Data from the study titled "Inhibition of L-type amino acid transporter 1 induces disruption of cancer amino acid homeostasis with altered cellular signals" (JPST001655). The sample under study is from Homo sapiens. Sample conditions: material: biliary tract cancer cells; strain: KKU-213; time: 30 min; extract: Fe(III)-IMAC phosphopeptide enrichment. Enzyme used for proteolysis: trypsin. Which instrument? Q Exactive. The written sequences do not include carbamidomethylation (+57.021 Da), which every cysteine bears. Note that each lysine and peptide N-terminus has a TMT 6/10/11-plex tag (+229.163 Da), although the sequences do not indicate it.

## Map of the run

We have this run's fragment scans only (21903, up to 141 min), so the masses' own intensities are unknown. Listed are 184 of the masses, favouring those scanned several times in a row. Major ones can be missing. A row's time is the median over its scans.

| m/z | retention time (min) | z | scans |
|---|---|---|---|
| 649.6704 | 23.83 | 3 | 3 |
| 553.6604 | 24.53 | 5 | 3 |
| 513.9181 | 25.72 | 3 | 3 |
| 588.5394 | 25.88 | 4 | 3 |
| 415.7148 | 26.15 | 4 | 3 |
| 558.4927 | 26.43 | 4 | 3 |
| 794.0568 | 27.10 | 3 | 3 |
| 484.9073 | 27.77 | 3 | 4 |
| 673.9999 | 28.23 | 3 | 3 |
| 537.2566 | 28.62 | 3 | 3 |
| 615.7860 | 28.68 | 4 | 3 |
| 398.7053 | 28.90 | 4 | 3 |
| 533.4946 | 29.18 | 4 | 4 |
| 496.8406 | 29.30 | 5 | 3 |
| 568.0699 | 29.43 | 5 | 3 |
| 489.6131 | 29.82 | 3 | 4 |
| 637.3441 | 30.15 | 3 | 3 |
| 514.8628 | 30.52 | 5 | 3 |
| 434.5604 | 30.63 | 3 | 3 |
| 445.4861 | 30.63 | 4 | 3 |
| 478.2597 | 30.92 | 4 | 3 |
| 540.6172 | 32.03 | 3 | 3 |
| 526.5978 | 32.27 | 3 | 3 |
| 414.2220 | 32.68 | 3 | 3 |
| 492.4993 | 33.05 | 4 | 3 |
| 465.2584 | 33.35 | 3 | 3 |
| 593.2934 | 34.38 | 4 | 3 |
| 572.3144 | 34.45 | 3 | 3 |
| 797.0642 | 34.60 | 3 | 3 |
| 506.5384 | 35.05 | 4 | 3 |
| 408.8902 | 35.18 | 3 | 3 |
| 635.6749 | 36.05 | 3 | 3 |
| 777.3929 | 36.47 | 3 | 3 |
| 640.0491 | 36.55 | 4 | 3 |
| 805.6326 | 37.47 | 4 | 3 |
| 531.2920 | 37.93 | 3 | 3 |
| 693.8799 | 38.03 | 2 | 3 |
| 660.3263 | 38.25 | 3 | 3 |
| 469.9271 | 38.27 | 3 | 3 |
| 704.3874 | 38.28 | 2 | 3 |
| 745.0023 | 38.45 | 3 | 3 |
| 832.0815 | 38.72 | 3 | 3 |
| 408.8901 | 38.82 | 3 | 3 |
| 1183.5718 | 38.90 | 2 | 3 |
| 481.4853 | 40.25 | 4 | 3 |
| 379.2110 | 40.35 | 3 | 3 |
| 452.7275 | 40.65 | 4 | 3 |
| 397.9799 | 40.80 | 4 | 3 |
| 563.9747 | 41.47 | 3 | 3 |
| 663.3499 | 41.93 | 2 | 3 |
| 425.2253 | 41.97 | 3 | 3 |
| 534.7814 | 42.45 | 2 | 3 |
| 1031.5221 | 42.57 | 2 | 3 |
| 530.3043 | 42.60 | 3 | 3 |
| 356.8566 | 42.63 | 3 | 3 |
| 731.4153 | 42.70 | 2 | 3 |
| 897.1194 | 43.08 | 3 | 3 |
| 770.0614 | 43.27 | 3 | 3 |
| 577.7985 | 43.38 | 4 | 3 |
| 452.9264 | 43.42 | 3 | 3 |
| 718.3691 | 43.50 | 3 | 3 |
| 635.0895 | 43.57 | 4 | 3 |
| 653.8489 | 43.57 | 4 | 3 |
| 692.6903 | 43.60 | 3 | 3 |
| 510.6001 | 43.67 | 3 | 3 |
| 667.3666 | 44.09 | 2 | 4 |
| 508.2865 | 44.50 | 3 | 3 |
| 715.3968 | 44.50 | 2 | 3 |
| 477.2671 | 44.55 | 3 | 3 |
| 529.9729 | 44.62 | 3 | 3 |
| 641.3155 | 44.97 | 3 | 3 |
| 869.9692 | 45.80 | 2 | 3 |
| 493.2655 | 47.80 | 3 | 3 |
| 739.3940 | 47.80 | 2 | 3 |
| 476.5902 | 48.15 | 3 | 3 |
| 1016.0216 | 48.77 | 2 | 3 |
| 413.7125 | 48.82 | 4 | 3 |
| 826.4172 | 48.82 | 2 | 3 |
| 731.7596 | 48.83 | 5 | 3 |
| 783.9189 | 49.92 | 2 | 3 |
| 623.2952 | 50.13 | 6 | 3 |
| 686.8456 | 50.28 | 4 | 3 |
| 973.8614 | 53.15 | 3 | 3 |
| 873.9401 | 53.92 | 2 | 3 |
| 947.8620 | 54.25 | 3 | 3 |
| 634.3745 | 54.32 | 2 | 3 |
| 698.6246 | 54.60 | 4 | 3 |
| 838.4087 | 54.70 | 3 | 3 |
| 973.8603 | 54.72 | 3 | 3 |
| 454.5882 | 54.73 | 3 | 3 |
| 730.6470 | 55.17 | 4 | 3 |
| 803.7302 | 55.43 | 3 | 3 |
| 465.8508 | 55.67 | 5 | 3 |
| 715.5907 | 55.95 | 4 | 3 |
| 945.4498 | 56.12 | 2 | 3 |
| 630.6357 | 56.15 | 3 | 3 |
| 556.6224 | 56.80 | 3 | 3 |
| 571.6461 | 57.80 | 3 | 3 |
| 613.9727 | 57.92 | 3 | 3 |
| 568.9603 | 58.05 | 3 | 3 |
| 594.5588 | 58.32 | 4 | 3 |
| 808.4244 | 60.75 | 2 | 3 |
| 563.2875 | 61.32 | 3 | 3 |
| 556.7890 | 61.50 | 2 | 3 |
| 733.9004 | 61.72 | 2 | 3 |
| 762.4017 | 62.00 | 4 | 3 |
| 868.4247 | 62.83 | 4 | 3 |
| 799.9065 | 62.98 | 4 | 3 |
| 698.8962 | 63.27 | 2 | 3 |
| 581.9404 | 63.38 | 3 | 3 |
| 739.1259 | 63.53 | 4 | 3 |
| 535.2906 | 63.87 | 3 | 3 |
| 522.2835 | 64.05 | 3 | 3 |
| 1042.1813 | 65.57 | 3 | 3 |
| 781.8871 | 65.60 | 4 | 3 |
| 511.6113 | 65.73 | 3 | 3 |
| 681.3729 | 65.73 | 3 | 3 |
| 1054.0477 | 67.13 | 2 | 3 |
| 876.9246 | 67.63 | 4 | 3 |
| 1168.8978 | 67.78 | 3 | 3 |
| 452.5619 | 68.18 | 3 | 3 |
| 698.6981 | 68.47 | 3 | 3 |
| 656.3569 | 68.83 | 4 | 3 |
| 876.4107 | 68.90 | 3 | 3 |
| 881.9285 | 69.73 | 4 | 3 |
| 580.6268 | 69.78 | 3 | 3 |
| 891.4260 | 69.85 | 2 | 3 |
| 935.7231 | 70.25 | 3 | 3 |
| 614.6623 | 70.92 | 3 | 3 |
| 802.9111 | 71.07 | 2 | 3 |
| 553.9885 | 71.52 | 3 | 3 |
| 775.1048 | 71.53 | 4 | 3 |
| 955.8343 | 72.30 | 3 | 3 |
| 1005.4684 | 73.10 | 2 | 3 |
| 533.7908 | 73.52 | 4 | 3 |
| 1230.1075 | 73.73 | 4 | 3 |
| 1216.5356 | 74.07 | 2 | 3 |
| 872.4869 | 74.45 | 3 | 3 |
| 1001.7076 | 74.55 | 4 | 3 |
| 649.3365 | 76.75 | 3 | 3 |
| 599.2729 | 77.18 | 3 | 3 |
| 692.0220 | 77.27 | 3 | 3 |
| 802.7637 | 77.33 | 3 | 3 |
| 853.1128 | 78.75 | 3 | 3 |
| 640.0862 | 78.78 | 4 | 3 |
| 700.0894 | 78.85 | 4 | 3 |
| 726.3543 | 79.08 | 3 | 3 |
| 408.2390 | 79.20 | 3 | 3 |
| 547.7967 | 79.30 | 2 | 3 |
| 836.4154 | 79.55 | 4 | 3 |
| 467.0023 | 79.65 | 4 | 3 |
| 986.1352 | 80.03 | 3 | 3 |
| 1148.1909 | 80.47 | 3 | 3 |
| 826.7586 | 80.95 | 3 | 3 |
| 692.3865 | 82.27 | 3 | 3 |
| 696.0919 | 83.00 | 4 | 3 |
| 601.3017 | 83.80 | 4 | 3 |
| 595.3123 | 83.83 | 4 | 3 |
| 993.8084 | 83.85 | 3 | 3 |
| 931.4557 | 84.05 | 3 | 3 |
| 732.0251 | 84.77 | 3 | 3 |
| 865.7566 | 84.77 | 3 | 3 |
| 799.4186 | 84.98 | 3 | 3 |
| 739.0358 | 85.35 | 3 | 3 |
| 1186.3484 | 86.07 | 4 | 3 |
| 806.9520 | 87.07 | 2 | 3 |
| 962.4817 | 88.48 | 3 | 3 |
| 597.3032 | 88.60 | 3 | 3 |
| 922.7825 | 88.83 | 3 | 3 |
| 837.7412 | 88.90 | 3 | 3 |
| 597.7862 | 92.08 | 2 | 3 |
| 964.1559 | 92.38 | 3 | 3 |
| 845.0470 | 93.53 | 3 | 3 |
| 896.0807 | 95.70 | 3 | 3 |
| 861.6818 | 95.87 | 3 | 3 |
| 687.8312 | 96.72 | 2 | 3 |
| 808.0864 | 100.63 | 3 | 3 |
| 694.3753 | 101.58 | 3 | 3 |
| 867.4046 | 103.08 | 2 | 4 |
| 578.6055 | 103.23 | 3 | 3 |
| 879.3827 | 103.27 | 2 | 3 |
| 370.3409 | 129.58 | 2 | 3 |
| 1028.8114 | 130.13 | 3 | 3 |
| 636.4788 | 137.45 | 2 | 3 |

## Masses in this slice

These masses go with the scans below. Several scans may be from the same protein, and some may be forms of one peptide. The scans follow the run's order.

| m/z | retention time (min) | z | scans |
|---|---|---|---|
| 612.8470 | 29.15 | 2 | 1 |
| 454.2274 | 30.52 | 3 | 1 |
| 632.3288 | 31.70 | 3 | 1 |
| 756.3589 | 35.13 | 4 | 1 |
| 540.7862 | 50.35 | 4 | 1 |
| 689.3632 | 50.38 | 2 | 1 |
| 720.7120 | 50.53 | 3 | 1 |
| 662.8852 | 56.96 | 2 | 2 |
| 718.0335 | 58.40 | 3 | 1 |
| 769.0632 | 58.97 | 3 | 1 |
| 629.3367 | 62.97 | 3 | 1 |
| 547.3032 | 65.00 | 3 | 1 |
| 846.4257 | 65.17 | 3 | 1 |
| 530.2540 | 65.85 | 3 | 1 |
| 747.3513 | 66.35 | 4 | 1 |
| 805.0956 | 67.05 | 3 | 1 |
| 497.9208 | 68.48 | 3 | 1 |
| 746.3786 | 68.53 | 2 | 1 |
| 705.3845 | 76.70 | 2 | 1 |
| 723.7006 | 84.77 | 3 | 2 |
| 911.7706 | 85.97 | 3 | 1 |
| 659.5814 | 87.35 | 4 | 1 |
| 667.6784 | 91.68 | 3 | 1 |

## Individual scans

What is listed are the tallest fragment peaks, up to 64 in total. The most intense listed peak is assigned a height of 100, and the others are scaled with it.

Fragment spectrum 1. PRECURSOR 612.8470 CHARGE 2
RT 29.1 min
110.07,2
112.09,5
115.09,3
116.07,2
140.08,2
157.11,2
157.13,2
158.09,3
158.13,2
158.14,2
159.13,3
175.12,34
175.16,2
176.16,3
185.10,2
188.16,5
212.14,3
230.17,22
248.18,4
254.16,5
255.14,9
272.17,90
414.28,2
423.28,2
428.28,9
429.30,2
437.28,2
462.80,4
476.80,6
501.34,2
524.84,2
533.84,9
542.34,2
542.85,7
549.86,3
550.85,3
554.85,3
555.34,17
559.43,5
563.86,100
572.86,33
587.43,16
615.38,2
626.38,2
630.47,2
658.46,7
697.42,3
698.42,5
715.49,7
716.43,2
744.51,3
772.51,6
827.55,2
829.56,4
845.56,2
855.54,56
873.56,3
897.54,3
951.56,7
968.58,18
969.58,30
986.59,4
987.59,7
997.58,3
Top hit: KAGGT[+79.9663]PR
Probability: 99%
From: Histone H1.2 (H1-2, P16403)
Ions assigned: 175.12 is y1 | 272.17 is y2 | 587.43 is b1 | 658.46 is b2 | 715.49 is b3 | 772.51 is b4 | 157.11 is y1-H2O | 158.09 is y1-NH3 | 254.16 is y2-H2O | 255.14 is y2-NH3 | 855.54 is b5-H3PO4 | 428.28 is b5-H3PO4^2 | 476.80 is b6-H3PO4^2 | 559.43 is a1 | 630.47 is a2 | 744.51 is a4 | 563.86 is precursor-H3PO4^2 | 112.09 is Imm-R-NH3 | 230.17 is tag ion

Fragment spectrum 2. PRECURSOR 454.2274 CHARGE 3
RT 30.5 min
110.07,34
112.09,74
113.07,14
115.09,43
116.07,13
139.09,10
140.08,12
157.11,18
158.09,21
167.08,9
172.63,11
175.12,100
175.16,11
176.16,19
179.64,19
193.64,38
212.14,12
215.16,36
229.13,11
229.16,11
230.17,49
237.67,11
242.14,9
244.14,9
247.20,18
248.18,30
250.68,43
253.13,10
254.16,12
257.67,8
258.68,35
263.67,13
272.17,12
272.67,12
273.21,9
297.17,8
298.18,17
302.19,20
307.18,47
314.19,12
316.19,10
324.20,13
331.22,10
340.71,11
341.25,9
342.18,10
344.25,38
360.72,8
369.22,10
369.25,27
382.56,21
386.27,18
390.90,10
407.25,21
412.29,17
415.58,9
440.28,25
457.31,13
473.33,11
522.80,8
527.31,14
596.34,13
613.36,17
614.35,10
Top hit: unidentified

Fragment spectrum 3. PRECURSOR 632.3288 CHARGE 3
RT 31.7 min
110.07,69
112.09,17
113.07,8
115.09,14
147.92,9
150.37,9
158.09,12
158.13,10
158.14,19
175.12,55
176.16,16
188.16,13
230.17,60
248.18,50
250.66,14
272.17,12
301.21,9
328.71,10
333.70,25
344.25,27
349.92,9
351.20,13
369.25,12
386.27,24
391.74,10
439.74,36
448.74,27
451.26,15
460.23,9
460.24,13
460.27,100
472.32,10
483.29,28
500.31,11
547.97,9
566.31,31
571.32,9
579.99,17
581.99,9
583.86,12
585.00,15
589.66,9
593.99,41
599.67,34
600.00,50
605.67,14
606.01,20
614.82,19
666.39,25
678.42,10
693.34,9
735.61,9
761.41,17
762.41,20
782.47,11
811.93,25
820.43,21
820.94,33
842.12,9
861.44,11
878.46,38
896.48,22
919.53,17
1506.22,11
Top hit: RNPS[+79.9663]PDHSYKR
Probability: 99%
From: U2 small nuclear ribonucleoprotein auxiliary factor 35 kDa subunit-related protein 2 (ZRSR2, Q15696)
Ions assigned: 175.12 is y1 | 782.47 is y4 | 391.74 is y4^2 | 919.53 is y5 | 460.27 is y5^2 | 566.31 is y7^2 | 386.27 is b1 | 500.31 is b2 | 250.66 is b2^2 | 158.09 is y1-NH3 | 678.42 is y3-NH3 | 451.26 is y5-H2O^2 | 483.29 is b2-NH3 | 666.39 is b4-H3PO4 | 333.70 is b4-H3PO4^2 | 878.46 is b6-H3PO4 | 439.74 is b6-H3PO4^2 | 472.32 is a2 | 599.67 is precursor-H3PO4^3 | 110.07 is Imm-H | 112.09 is Imm-R-NH3 | 230.17 is tag ion | 600.00 is precursor-H3PO4^3+i

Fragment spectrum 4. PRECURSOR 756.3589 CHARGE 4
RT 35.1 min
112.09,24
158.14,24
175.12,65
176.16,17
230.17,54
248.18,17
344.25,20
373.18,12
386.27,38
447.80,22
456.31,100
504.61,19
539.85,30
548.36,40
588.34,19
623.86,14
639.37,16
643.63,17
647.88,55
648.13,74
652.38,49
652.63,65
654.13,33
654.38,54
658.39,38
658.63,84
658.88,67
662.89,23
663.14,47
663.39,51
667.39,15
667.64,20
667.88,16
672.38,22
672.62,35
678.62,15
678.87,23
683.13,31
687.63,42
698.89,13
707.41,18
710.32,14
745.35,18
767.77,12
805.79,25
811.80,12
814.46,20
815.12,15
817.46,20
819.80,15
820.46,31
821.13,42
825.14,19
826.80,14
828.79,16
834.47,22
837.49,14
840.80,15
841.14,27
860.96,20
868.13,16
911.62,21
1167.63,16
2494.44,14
Top hit: not identified

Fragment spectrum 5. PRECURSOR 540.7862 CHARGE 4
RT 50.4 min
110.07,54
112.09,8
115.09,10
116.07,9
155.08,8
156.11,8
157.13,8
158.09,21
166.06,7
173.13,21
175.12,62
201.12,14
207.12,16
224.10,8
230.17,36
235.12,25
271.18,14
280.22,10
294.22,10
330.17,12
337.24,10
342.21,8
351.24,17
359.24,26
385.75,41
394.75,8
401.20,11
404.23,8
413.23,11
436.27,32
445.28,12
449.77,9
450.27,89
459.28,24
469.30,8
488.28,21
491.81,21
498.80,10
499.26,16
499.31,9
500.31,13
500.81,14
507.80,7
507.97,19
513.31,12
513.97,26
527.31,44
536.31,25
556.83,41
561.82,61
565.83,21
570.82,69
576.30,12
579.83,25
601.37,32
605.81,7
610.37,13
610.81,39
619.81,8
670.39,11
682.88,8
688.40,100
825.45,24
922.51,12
Top hit: KNS[+79.9663]EPGSPHSLEALR
Probability: 95%
From: Isoform 2 of Long-chain-fatty-acid--CoA ligase 5 (ACSL5, Q9ULC5-3)
Ions assigned: 175.12 is y1 | 359.24 is y3 | 488.28 is y4 | 601.37 is y5 | 688.40 is y6 | 825.45 is y7 | 413.23 is y7^2 | 922.51 is y8 | 294.22 is b1^2 | 351.24 is b2^2 | 499.26 is b4^2 | 576.30 is b6^2 | 619.81 is b7^2 | 158.09 is y1-NH3 | 271.18 is y2-NH3 | 342.21 is y3-NH3 | 670.39 is y6-H2O | 404.23 is y7-H2O^2 | 385.75 is b3-H3PO4^2 | 450.27 is b4-H3PO4^2 | 498.80 is b5-H3PO4^2 | 527.31 is b6-H3PO4^2 | 570.82 is b7-H3PO4^2 | 610.81 is b7-H2O^2 | 155.08 is internal PG | 173.13 is internal SL-CO | 201.12 is internal SL | 207.12 is internal PH-CO | 235.12 is internal PH | 330.17 is internal SLE | 401.20 is internal SLEA | 110.07 is Imm-H | 112.09 is Imm-R-NH3 | 230.17 is tag ion

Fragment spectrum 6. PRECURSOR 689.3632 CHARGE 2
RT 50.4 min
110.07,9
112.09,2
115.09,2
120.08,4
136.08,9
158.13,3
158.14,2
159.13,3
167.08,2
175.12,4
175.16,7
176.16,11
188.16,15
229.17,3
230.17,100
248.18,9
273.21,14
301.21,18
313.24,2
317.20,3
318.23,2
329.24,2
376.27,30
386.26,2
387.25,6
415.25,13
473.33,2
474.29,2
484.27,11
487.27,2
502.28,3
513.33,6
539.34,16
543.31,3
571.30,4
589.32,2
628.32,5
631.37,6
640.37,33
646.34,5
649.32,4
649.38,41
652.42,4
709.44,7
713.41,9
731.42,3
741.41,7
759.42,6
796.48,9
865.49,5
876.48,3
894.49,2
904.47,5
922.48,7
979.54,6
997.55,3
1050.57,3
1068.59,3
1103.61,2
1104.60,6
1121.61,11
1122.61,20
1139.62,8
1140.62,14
Top hit: ANS[+79.9663]SGLYK
Probability: 70%
Also possible: ANSS[+79.9663]GLYK (prob. 30%)
The peaks do not settle the modification site.
From: Zinc finger protein 639 (ZNF639, Q9UID6)
Ions assigned for the first candidate: 376.27 is y1 | 539.34 is y2 | 652.42 is y3 | 709.44 is y4 | 796.48 is y5 | 301.21 is b1 | 415.25 is b2 | 865.49 is y6-H3PO4 | 979.54 is y7-H3PO4 | 484.27 is b3-H3PO4 | 571.30 is b4-H3PO4 | 628.32 is b5-H3PO4 | 741.41 is b6-H3PO4 | 904.47 is b7-H3PO4 | 273.21 is a1 | 387.25 is a2 | 640.37 is precursor-H3PO4^2 | 136.08 is Imm-Y | 230.17 is tag ion

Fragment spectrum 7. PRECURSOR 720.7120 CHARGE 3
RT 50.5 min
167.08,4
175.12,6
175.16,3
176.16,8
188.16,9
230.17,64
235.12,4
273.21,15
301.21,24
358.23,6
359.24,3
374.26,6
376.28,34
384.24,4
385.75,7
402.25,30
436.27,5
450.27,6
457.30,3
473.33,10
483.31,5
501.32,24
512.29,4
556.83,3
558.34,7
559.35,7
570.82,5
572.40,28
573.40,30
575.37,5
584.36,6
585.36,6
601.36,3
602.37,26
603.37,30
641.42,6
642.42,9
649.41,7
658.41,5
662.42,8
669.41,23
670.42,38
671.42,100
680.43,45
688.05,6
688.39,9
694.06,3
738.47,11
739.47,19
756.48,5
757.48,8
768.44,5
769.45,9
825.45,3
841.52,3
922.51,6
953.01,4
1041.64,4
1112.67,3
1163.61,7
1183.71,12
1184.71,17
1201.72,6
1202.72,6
Same neutral mass as scan 5, in a different charge state and at about the same time. Shared peaks include scan 5's y1, y3, y5, y6, y7 and y8.
Top hit: KNS[+79.9663]EPGSPHSLEALR
Probability: 90%
From: Isoform 2 of Long-chain-fatty-acid--CoA ligase 5 (ACSL5, Q9ULC5-3)
Ions assigned: 175.12 is y1 | 359.24 is y3 | 601.36 is y5 | 688.39 is y6 | 825.45 is y7 | 922.51 is y8 | 1163.61 is y11 | 385.75 is b3-H3PO4^2 | 450.27 is b4-H3PO4^2 | 570.82 is b7-H3PO4^2 | 688.05 is precursor-H3PO4^3 | 230.17 is tag ion

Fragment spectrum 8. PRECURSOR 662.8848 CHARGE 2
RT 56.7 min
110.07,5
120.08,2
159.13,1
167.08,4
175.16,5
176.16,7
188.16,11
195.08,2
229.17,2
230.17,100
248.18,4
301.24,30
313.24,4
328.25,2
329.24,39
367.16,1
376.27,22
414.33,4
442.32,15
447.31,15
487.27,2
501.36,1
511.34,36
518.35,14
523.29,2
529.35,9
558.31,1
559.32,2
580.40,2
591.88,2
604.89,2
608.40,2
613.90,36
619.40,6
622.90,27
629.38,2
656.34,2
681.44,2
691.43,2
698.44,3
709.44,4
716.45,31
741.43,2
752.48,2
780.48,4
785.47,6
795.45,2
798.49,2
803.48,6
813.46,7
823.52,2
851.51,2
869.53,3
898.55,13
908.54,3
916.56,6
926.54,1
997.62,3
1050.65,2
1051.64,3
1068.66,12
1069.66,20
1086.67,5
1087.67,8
Top hit: VLS[+79.9663]PTAAK
Probability: 99%
From: Serine/threonine-protein phosphatase 1 regulatory subunit 10 (PPP1R10, Q96QC0)
Ions assigned: 376.27 is y1 | 447.31 is y2 | 518.35 is y3 | 619.40 is y4 | 716.45 is y5 | 329.24 is b1 | 442.32 is b2 | 698.44 is y5-H2O | 785.47 is y6-H3PO4 | 898.55 is y7-H3PO4 | 511.34 is b3-H3PO4 | 608.40 is b4-H3PO4 | 709.44 is b5-H3PO4 | 780.48 is b6-H3PO4 | 851.51 is b7-H3PO4 | 301.24 is a1 | 414.33 is a2 | 613.90 is precursor-H3PO4^2 | 230.17 is tag ion

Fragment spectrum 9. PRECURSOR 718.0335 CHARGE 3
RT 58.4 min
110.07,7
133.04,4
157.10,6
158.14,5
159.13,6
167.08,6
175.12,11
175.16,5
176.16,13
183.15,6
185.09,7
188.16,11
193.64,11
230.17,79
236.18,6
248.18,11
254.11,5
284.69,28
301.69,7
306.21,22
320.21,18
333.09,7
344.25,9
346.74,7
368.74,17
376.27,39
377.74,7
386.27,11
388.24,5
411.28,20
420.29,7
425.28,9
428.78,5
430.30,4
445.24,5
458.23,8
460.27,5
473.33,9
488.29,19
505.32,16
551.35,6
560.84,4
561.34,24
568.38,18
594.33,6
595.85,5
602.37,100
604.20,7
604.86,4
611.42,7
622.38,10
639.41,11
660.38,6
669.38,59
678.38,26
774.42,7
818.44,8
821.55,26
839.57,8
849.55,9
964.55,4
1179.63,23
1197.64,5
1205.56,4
Top hit: RLS[+79.9663]APLPSSCGDPEK
Probability: 99%
From: E3 ubiquitin-protein ligase RNF31 (RNF31, Q96EP0)
Ions assigned: 376.27 is y1 | 505.32 is y2 | 602.37 is y3 | 301.69 is y3^2 | 774.42 is y5 | 1205.56 is y9 | 386.27 is b1 | 193.64 is b1^2 | 488.29 is y2-NH3 | 568.38 is b3-H3PO4 | 284.69 is b3-H3PO4^2 | 639.41 is b4-H3PO4 | 320.21 is b4-H3PO4^2 | 368.74 is b5-H3PO4^2 | 849.55 is b6-H3PO4 | 425.28 is b6-H3PO4^2 | 560.84 is b9-H3PO4^2 | 333.09 is internal CGD | 604.20 is internal PSSCGD | 133.04 is Imm-C(cam) | 230.17 is tag ion

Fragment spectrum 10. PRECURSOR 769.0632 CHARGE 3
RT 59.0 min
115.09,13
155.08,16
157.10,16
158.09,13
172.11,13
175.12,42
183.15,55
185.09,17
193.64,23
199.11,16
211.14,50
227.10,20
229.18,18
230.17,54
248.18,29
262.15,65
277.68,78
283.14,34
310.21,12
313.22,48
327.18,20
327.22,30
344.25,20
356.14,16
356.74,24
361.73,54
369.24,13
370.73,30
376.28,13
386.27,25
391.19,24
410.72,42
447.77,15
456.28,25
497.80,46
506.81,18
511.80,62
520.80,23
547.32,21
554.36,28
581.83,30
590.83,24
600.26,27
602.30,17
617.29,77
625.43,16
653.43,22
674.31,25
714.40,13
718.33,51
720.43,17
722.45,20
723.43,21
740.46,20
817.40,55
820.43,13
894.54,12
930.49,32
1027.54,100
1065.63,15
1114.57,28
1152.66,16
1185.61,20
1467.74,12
Top hit: RVS[+79.9663]VSPGQASPLVTPEESR
Probability: 99%
From: tRNA pseudouridine synthase-like 1 (PUSL1, Q8N0Z8)
Ions assigned: 175.12 is y1 | 262.15 is y2 | 391.19 is y3 | 617.29 is y5 | 718.33 is y6 | 817.40 is y7 | 930.49 is y8 | 1027.54 is y9 | 1114.57 is y10 | 1185.61 is y11 | 1467.74 is y14 | 386.27 is b1 | 193.64 is b1^2 | 158.09 is y1-NH3 | 600.26 is y5-NH3 | 554.36 is b3-H3PO4 | 277.68 is b3-H3PO4^2 | 653.43 is b4-H3PO4 | 327.22 is b4-H3PO4^2 | 740.46 is b5-H3PO4 | 820.43 is b5-H2O | 370.73 is b5-H3PO4^2 | 410.72 is b5-H2O^2 | 894.54 is b7-H3PO4 | 447.77 is b7-H3PO4^2 | 511.80 is b8-H3PO4^2 | 547.32 is b9-H3PO4^2 | 590.83 is b10-H3PO4^2 | 155.08 is internal PG | 157.10 is internal SP-CO | 183.15 is internal PL-CO | 185.09 is internal SP | 199.11 is internal TP | 211.14 is internal PL | 227.10 is internal PE | 283.14 is internal PGQ | 310.21 is internal PLV | 356.14 is internal PEE | 230.17 is tag ion

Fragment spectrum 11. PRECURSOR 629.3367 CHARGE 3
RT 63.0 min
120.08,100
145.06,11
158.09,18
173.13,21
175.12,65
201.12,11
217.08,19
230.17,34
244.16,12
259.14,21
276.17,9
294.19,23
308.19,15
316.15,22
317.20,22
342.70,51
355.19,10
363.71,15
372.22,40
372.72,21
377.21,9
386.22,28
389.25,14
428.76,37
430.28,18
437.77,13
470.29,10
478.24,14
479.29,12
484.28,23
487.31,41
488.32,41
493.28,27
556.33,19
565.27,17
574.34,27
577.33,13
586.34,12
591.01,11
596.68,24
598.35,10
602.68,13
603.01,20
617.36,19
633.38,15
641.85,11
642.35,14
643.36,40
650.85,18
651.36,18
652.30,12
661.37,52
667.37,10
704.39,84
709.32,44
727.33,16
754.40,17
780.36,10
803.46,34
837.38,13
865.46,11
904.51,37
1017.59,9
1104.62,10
Top hit: RTQS[+79.9663]SLTVSEVLTR
Probability: 99%
From: Leucine zipper protein 1 (LUZP1, Q86V48)
Ions assigned: 175.12 is y1 | 276.17 is y2 | 389.25 is y3 | 488.32 is y4 | 617.36 is y5 | 704.39 is y6 | 803.46 is y7 | 904.51 is y8 | 1017.59 is y9 | 1104.62 is y10 | 244.16 is b2^2 | 308.19 is b3^2 | 158.09 is y1-NH3 | 259.14 is y2-NH3 | 372.22 is y3-NH3 | 651.36 is y12-H3PO4^2 | 470.29 is b2-NH3 | 598.35 is b3-NH3 | 342.70 is b4-H3PO4^2 | 386.22 is b5-H3PO4^2 | 493.28 is b7-H3PO4^2 | 586.34 is b9-H3PO4^2 | 650.85 is b10-H3PO4^2 | 596.68 is precursor-H3PO4^3 | 173.13 is internal SL-CO | 201.12 is internal SL | 217.08 is internal SE | 316.15 is internal VSE | 230.17 is tag ion

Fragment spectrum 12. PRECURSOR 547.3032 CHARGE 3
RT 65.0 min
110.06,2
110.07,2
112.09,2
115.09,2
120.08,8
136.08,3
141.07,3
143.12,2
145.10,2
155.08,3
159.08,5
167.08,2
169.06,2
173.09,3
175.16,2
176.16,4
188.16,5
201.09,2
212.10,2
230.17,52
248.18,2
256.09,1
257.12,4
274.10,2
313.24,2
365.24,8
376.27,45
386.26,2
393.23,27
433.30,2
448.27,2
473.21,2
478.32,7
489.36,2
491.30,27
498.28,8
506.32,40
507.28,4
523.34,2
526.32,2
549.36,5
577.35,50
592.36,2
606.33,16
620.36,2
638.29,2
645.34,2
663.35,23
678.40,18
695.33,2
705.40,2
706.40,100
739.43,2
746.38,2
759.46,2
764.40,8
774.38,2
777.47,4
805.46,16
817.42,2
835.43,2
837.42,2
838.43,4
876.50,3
Top hit: YLAEVATGDDK
Probability: 99%
From: 14-3-3 protein sigma (SFN, P31947)
Ions assigned: 376.27 is y1 | 491.30 is y2 | 606.33 is y3 | 663.35 is y4 | 764.40 is y5 | 835.43 is y6 | 393.23 is b1 | 506.32 is b2 | 577.35 is b3 | 706.40 is b4 | 805.46 is b5 | 876.50 is b6 | 645.34 is y4-H2O | 746.38 is y5-H2O | 817.42 is y6-H2O | 365.24 is a1 | 478.32 is a2 | 549.36 is a3 | 678.40 is a4 | 777.47 is a5 | 141.07 is internal TG-H2O | 145.10 is internal AT-CO | 155.08 is internal AT-H2O | 159.08 is internal TG | 173.09 is internal AT | 201.09 is internal AE | 256.09 is internal TGD-H2O | 274.10 is internal TGD | 136.08 is Imm-Y | 230.17 is tag ion

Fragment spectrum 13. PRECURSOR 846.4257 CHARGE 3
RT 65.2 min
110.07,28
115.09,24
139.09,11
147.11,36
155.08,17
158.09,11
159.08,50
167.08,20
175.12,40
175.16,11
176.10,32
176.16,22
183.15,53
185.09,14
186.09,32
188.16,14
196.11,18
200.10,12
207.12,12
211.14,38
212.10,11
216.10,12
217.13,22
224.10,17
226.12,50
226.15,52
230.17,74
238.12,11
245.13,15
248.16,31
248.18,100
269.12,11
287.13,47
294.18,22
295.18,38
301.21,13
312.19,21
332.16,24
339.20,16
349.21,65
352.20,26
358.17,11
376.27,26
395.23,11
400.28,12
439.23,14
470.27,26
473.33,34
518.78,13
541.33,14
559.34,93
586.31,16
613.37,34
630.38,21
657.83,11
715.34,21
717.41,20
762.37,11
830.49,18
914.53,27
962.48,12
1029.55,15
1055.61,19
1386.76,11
Top hit: not identified

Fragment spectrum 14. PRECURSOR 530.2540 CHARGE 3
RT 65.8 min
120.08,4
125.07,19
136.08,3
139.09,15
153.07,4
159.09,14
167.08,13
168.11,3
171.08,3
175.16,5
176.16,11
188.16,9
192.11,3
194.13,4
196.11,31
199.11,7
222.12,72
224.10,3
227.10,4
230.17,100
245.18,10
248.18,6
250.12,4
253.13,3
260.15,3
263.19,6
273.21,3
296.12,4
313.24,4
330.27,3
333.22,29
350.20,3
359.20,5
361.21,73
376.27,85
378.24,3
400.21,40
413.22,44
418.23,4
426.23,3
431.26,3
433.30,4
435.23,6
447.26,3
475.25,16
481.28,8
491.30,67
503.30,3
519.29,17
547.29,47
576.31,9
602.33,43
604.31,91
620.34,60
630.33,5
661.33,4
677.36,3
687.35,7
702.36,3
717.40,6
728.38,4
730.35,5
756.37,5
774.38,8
Top hit: MWGTS[+79.9663]PEDK
Probability: 80%
Also possible: MWGT[+79.9663]SPEDK (prob. 20%)
The peaks do not settle the modification site.
From: mRNA (2'-O-methyladenosine-N(6)-)-methyltransferase (PCIF1, Q9H4Z3)
Ions assigned for the first candidate: 376.27 is y1 | 491.30 is y2 | 620.34 is y3 | 717.40 is y4 | 359.20 is y4^2 | 361.21 is b1 | 547.29 is b2 | 604.31 is b3 | 602.33 is y3-H2O | 350.20 is y4-H2O^2 | 687.35 is b4-H2O | 774.38 is b5-H3PO4 | 333.22 is a1 | 519.29 is a2 | 576.31 is a3 | 199.11 is internal PE-CO | 227.10 is internal PE | 159.09 is Imm-W | 230.17 is tag ion

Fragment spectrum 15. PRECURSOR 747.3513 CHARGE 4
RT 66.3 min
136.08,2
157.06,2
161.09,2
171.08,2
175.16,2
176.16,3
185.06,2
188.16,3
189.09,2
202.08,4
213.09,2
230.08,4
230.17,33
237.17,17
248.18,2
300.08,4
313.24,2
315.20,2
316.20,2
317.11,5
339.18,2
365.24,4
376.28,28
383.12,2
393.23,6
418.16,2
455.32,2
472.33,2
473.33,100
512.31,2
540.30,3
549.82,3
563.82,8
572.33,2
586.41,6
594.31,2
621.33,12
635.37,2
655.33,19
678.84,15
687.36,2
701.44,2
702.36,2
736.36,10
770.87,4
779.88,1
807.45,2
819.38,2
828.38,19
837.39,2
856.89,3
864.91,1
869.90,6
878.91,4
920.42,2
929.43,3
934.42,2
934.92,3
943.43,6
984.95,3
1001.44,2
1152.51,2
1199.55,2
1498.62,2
Top hit: YFDNKDDDS[+79.9663]DTETSNDLPK
Probability: 85%
Also possible: YFDNKDDDSDT[+79.9663]ETSNDLPK (prob. 10%)
The peaks do not settle the modification site.
From: Zinc finger protein 639 (ZNF639, Q9UID6)
Ions assigned for the first candidate: 376.28 is y1 | 473.33 is y2 | 237.17 is y2^2 | 586.41 is y3 | 701.44 is y4 | 393.23 is b1 | 540.30 is b2 | 655.33 is b3 | 563.82 is b5^2 | 621.33 is b6^2 | 678.84 is b7^2 | 736.36 is b8^2 | 455.32 is y2-H2O | 770.87 is b9-H3PO4^2 | 828.38 is b10-H3PO4^2 | 878.91 is b11-H3PO4^2 | 943.43 is b12-H3PO4^2 | 365.24 is a1 | 512.31 is a2 | 161.09 is internal TS-CO | 171.08 is internal TS-H2O | 189.09 is internal TS | 202.08 is internal SN | 230.08 is internal DN | 317.11 is internal SND | 418.16 is internal TSND | 702.36 is internal DNKD | 136.08 is Imm-Y | 230.17 is tag ion

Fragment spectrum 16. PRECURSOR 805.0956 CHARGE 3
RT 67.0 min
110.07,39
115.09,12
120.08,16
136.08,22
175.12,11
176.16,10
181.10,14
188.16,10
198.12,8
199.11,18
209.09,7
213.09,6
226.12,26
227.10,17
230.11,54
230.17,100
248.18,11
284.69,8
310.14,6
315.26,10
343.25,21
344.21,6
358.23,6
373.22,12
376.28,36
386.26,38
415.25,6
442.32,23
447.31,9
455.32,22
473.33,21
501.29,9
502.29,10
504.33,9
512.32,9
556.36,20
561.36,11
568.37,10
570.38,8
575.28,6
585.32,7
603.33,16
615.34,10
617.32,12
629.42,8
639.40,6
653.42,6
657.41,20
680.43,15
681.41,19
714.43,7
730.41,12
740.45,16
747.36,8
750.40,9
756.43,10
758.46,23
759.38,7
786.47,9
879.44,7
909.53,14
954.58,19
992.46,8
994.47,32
Top hit: LVNTTIT[+79.9663]PEPEPKPQPN
Probability: 98%
From: Leucine zipper protein 1 (LUZP1, Q86V48)
Ions assigned: 230.11 is y2 | 909.53 is y6 | 343.25 is b1 | 442.32 is b2 | 556.36 is b3 | 657.41 is b4 | 758.46 is b5 | 213.09 is y2-NH3 | 639.40 is b4-H2O | 740.45 is b5-H2O | 954.58 is b7-H3PO4 | 315.26 is a1 | 629.42 is a4 | 680.43 is internal PKPQ | 681.41 is internal PEPK | 230.17 is tag ion

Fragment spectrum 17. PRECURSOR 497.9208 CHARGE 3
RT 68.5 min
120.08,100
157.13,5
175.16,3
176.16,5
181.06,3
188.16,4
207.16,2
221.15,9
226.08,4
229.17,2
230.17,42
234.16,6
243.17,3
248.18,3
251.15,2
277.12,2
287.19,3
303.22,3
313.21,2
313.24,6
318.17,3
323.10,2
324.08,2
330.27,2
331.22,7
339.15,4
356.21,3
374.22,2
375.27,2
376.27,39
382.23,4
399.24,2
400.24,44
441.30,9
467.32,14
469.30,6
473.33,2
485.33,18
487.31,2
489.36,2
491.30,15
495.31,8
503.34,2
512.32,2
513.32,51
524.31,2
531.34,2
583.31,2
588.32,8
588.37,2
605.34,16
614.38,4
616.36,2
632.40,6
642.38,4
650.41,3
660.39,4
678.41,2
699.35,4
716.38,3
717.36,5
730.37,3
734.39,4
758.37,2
Top hit: TS[+79.9663]LFENDK
Probability: 98%
From: Leucine zipper protein 1 (LUZP1, Q86V48)
Ions assigned: 376.27 is y1 | 491.30 is y2 | 605.34 is y3 | 734.39 is y4 | 331.22 is b1 | 758.37 is b4 | 588.32 is y3-NH3 | 716.38 is y4-H2O | 717.36 is y4-NH3 | 400.24 is b2-H3PO4 | 513.32 is b3-H3PO4 | 660.39 is b4-H3PO4 | 303.22 is a1 | 583.31 is a3 | 730.37 is a4 | 277.12 is internal FE | 120.08 is Imm-F | 230.17 is tag ion

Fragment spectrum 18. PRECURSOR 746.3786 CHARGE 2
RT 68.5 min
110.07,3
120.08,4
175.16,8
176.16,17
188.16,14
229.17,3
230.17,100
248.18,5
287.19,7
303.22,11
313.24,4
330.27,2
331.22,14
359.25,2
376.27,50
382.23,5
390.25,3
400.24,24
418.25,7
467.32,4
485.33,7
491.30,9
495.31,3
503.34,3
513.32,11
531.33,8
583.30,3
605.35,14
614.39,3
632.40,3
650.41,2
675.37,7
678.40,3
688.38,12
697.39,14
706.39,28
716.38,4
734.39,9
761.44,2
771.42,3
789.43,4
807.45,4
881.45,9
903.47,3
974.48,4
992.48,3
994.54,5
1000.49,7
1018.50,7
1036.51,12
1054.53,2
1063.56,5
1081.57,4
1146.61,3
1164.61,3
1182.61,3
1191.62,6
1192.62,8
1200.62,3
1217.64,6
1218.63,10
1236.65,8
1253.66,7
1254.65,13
Same neutral mass as scan 17, at another charge and at about the same time. The peaks in common include scan 17's b1, y1, y2, y3 and y4.
Top hit: TS[+79.9663]LFENDK
Probability: 98%
From: Leucine zipper protein 1 (LUZP1, Q86V48)
Ions assigned: 376.27 is y1 | 491.30 is y2 | 605.35 is y3 | 734.39 is y4 | 881.45 is y5 | 994.54 is y6 | 331.22 is b1 | 359.25 is y1-NH3 | 716.38 is y4-H2O | 1063.56 is y7-H3PO4 | 400.24 is b2-H3PO4 | 513.32 is b3-H3PO4 | 789.43 is b5-H3PO4 | 903.47 is b6-H3PO4 | 1018.50 is b7-H3PO4 | 303.22 is a1 | 583.30 is a3 | 697.39 is precursor-H3PO4^2 | 120.08 is Imm-F | 230.17 is tag ion

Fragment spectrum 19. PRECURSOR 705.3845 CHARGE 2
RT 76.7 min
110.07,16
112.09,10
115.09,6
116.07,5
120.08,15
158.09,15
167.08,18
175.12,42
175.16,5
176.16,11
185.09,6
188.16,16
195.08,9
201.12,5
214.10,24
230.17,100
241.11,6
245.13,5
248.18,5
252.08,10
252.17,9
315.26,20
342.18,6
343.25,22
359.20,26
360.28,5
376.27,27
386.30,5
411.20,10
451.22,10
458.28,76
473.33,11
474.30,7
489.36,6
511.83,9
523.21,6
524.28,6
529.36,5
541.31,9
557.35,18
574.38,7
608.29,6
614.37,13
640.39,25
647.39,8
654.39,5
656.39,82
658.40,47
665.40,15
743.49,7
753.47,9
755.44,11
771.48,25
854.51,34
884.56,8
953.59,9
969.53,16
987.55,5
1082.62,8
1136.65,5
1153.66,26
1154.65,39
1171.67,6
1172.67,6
Top hit: LDVTILS[+79.9663]PSR
Probability: 99%
From: Filamin-B (FLNB, O75369)
Ions assigned: 175.12 is y1 | 359.20 is y3 | 343.25 is b1 | 458.28 is b2 | 557.35 is b3 | 658.40 is b4 | 771.48 is b5 | 884.56 is b6 | 158.09 is y1-NH3 | 342.18 is y3-NH3 | 541.31 is y5-H3PO4 | 654.39 is y6-H3PO4 | 755.44 is y7-H3PO4 | 854.51 is y8-H3PO4 | 969.53 is y9-H3PO4 | 640.39 is b4-H2O | 753.47 is b5-H2O | 953.59 is b7-H3PO4 | 315.26 is a1 | 529.36 is a3 | 743.49 is a5 | 656.39 is precursor-H3PO4^2 | 167.08 is internal PS-H2O | 185.09 is internal PS | 201.12 is internal VT | 112.09 is Imm-R-NH3 | 230.17 is tag ion

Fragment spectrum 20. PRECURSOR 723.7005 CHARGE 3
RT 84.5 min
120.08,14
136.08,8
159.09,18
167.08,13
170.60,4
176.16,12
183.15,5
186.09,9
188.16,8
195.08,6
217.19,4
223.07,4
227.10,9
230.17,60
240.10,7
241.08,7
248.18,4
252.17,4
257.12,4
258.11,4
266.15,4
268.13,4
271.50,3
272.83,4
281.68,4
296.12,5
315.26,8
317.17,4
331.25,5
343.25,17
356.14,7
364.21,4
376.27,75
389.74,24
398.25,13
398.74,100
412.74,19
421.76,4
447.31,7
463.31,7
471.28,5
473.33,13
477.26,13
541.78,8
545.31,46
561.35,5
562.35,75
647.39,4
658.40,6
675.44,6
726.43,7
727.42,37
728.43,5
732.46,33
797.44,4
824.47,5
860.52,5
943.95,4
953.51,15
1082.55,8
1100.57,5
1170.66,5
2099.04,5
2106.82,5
Top hit: IS[+79.9663]N[+0.9840]LSPEEEQGLWK
Probability: 70%
From: Protein FAM76B (FAM76B, Q5HYJ3), if the peptide is right
Ions assigned: 376.27 is y1 | 562.35 is y2 | 281.68 is y2^2 | 675.44 is y3 | 732.46 is y4 | 860.52 is y5 | 343.25 is b1 | 727.42 is b5-H3PO4 | 824.47 is b6-H3PO4 | 953.51 is b7-H3PO4 | 1082.55 is b8-H3PO4 | 315.26 is a1 | 356.14 is internal PEE | 159.09 is Imm-W | 230.17 is tag ion

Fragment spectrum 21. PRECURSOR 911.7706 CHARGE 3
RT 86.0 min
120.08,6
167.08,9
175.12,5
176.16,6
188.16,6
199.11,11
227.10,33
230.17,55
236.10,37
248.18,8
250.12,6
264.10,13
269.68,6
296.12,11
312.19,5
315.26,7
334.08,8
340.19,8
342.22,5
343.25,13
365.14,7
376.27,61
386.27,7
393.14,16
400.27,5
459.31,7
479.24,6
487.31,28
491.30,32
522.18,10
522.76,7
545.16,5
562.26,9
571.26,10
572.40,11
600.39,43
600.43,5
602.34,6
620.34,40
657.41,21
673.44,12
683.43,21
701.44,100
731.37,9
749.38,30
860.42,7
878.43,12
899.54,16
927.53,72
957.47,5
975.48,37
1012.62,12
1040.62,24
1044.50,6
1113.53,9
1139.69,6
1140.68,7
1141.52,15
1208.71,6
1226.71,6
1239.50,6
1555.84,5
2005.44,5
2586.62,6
Top hit: LGSLTPEIVST[+79.9663]PSS[+79.9663]PEEEDK
Probability: 50%
Also possible: LGSLTPEIVSTPS[+79.9663]S[+79.9663]PEEEDK (prob. 45%)
The peaks do not settle the modification site.
From: UBX domain-containing protein 2B (UBXN2B, Q14CS0)
Ions assigned for the first candidate: 376.27 is y1 | 491.30 is y2 | 620.34 is y3 | 749.38 is y4 | 878.43 is y5 | 975.48 is y6 | 343.25 is b1 | 400.27 is b2 | 487.31 is b3 | 600.39 is b4 | 701.44 is b5 | 927.53 is b7 | 1040.62 is b8 | 1139.69 is b9 | 1226.71 is b10 | 602.34 is y3-H2O | 731.37 is y4-H2O | 860.42 is y5-H2O | 957.47 is y6-H2O | 479.24 is y6-H2O^2 | 1044.50 is y7-H3PO4 | 522.76 is y7-H3PO4^2 | 683.43 is b5-H2O | 1208.71 is b10-H2O | 315.26 is a1 | 459.31 is a3 | 572.40 is a4 | 673.44 is a5 | 899.54 is a7 | 1012.62 is a8 | 199.11 is internal TP | 227.10 is internal PE | 312.19 is internal LTP | 340.19 is internal PEI | 230.17 is tag ion

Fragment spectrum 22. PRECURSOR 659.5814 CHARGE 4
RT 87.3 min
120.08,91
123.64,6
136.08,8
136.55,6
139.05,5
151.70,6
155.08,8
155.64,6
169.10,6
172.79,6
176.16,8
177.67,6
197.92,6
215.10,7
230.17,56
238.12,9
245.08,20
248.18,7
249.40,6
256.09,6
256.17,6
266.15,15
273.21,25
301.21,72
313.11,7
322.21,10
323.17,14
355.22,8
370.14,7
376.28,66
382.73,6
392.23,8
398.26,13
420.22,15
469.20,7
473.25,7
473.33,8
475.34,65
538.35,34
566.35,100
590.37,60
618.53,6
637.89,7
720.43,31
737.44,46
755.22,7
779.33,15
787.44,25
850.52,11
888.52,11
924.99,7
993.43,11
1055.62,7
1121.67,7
Top hit: APPAPGPAS[+79.9663]GGSGEVDELFDVK
Probability: 45%
Also possible: APPAPGPASGGS[+79.9663]GEVDELFDVK (prob. 40%)
The peaks do not settle the modification site.
From: Coatomer subunit epsilon (COPE, O14579)
Ions assigned for the first candidate: 376.28 is y1 | 475.34 is y2 | 590.37 is y3 | 737.44 is y4 | 850.52 is y5 | 301.21 is b1 | 398.26 is b2 | 566.35 is b4 | 720.43 is b6 | 888.52 is b8 | 273.21 is a1 | 538.35 is a4 | 155.08 is internal PG | 169.10 is internal PA | 215.10 is internal VD | 245.08 is internal DE | 266.15 is internal PPA | 323.17 is internal PAPG | 420.22 is internal PPAPG | 120.08 is Imm-F | 230.17 is tag ion

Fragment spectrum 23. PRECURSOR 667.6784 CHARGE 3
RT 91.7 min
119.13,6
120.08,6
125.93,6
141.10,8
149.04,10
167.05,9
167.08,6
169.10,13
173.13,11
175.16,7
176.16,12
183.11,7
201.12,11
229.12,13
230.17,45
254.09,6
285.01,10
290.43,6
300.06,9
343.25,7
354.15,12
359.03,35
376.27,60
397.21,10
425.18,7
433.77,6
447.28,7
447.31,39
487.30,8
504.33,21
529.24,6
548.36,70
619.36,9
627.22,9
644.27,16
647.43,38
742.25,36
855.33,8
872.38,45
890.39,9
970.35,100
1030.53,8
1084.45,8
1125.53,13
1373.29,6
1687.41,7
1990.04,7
Top hit: S[+79.9663]DDDLDIASLVTAK
Probability: 99%
From: Leucine zipper protein 1 (LUZP1, Q86V48)
Ions assigned: 376.27 is y1 | 447.31 is y2 | 548.36 is y3 | 647.43 is y4 | 627.22 is b3 | 742.25 is b4 | 855.33 is b5 | 970.35 is b6 | 529.24 is b3-H3PO4 | 644.27 is b4-H3PO4 | 872.38 is b6-H3PO4 | 173.13 is internal SL-CO | 183.11 is internal SL-H2O | 201.12 is internal SL | 229.12 is internal DL | 230.17 is tag ion

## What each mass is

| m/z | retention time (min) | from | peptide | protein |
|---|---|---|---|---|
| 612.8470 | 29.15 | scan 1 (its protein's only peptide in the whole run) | KAGGT[+79.9663]PR | H1-2 (rests on one peptide) |
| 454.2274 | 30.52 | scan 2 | unknown | - |
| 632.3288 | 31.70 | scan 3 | RNPS[+79.9663]PDHSYKR | ZRSR2 |
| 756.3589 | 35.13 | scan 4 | unknown | - |
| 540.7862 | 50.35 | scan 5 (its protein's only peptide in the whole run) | KNS[+79.9663]EPGSPHSLEALR | ACSL5 (rests on one peptide) |
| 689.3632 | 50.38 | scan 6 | ANS[+79.9663]SGLYK (site uncertain) | ZNF639 |
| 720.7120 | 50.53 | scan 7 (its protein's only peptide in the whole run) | KNS[+79.9663]EPGSPHSLEALR | ACSL5 (rests on one peptide) |
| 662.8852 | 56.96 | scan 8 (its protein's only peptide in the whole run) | VLS[+79.9663]PTAAK | PPP1R10 (rests on one peptide) |
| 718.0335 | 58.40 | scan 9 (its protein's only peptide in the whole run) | RLS[+79.9663]APLPSSCGDPEK | RNF31 (rests on one peptide) |
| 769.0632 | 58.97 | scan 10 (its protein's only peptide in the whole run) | RVS[+79.9663]VSPGQASPLVTPEESR | PUSL1 (rests on one peptide) |
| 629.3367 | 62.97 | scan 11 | RTQS[+79.9663]SLTVSEVLTR | LUZP1 |
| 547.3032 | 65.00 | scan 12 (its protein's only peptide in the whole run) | YLAEVATGDDK | SFN (rests on one peptide) |
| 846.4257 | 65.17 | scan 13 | unknown | - |
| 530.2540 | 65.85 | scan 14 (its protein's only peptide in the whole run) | MWGTS[+79.9663]PEDK (site uncertain) | PCIF1 (rests on one peptide) |
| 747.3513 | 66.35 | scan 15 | YFDNKDDDS[+79.9663]DTETSNDLPK (site uncertain) | ZNF639 |
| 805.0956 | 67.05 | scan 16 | LVNTTIT[+79.9663]PEPEPKPQPN | LUZP1 |
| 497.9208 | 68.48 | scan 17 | TS[+79.9663]LFENDK | LUZP1 |
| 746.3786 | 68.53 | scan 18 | TS[+79.9663]LFENDK | LUZP1 |
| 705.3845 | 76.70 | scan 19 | LDVTILS[+79.9663]PSR | FLNB |
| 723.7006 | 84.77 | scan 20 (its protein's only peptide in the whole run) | IS[+79.9663]N[+0.9840]LSPEEEQGLWK (uncertain) | FAM76B, if the peptide is right (rests on one peptide) |
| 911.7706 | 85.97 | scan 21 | LGSLTPEIVST[+79.9663]PSS[+79.9663]PEEEDK (site uncertain) | UBXN2B |
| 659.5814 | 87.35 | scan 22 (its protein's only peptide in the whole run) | APPAPGPAS[+79.9663]GGSGEVDELFDVK (site uncertain) | COPE (rests on one peptide) |
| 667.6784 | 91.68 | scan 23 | S[+79.9663]DDDLDIASLVTAK | LUZP1 |

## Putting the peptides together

- Scans 6 and 15: 2 peptides of Zinc finger protein 639 (ZNF639, Q9UID6). These scans cover residues 52-70 and 198-205 of its 485 residues.
- Scans 11, 16, 17, 18 and 23: 4 peptides of Leucine zipper protein 1 (LUZP1, Q86V48). These scans cover residues 659-689, 702-709 and 992-1005 of its 1076 residues.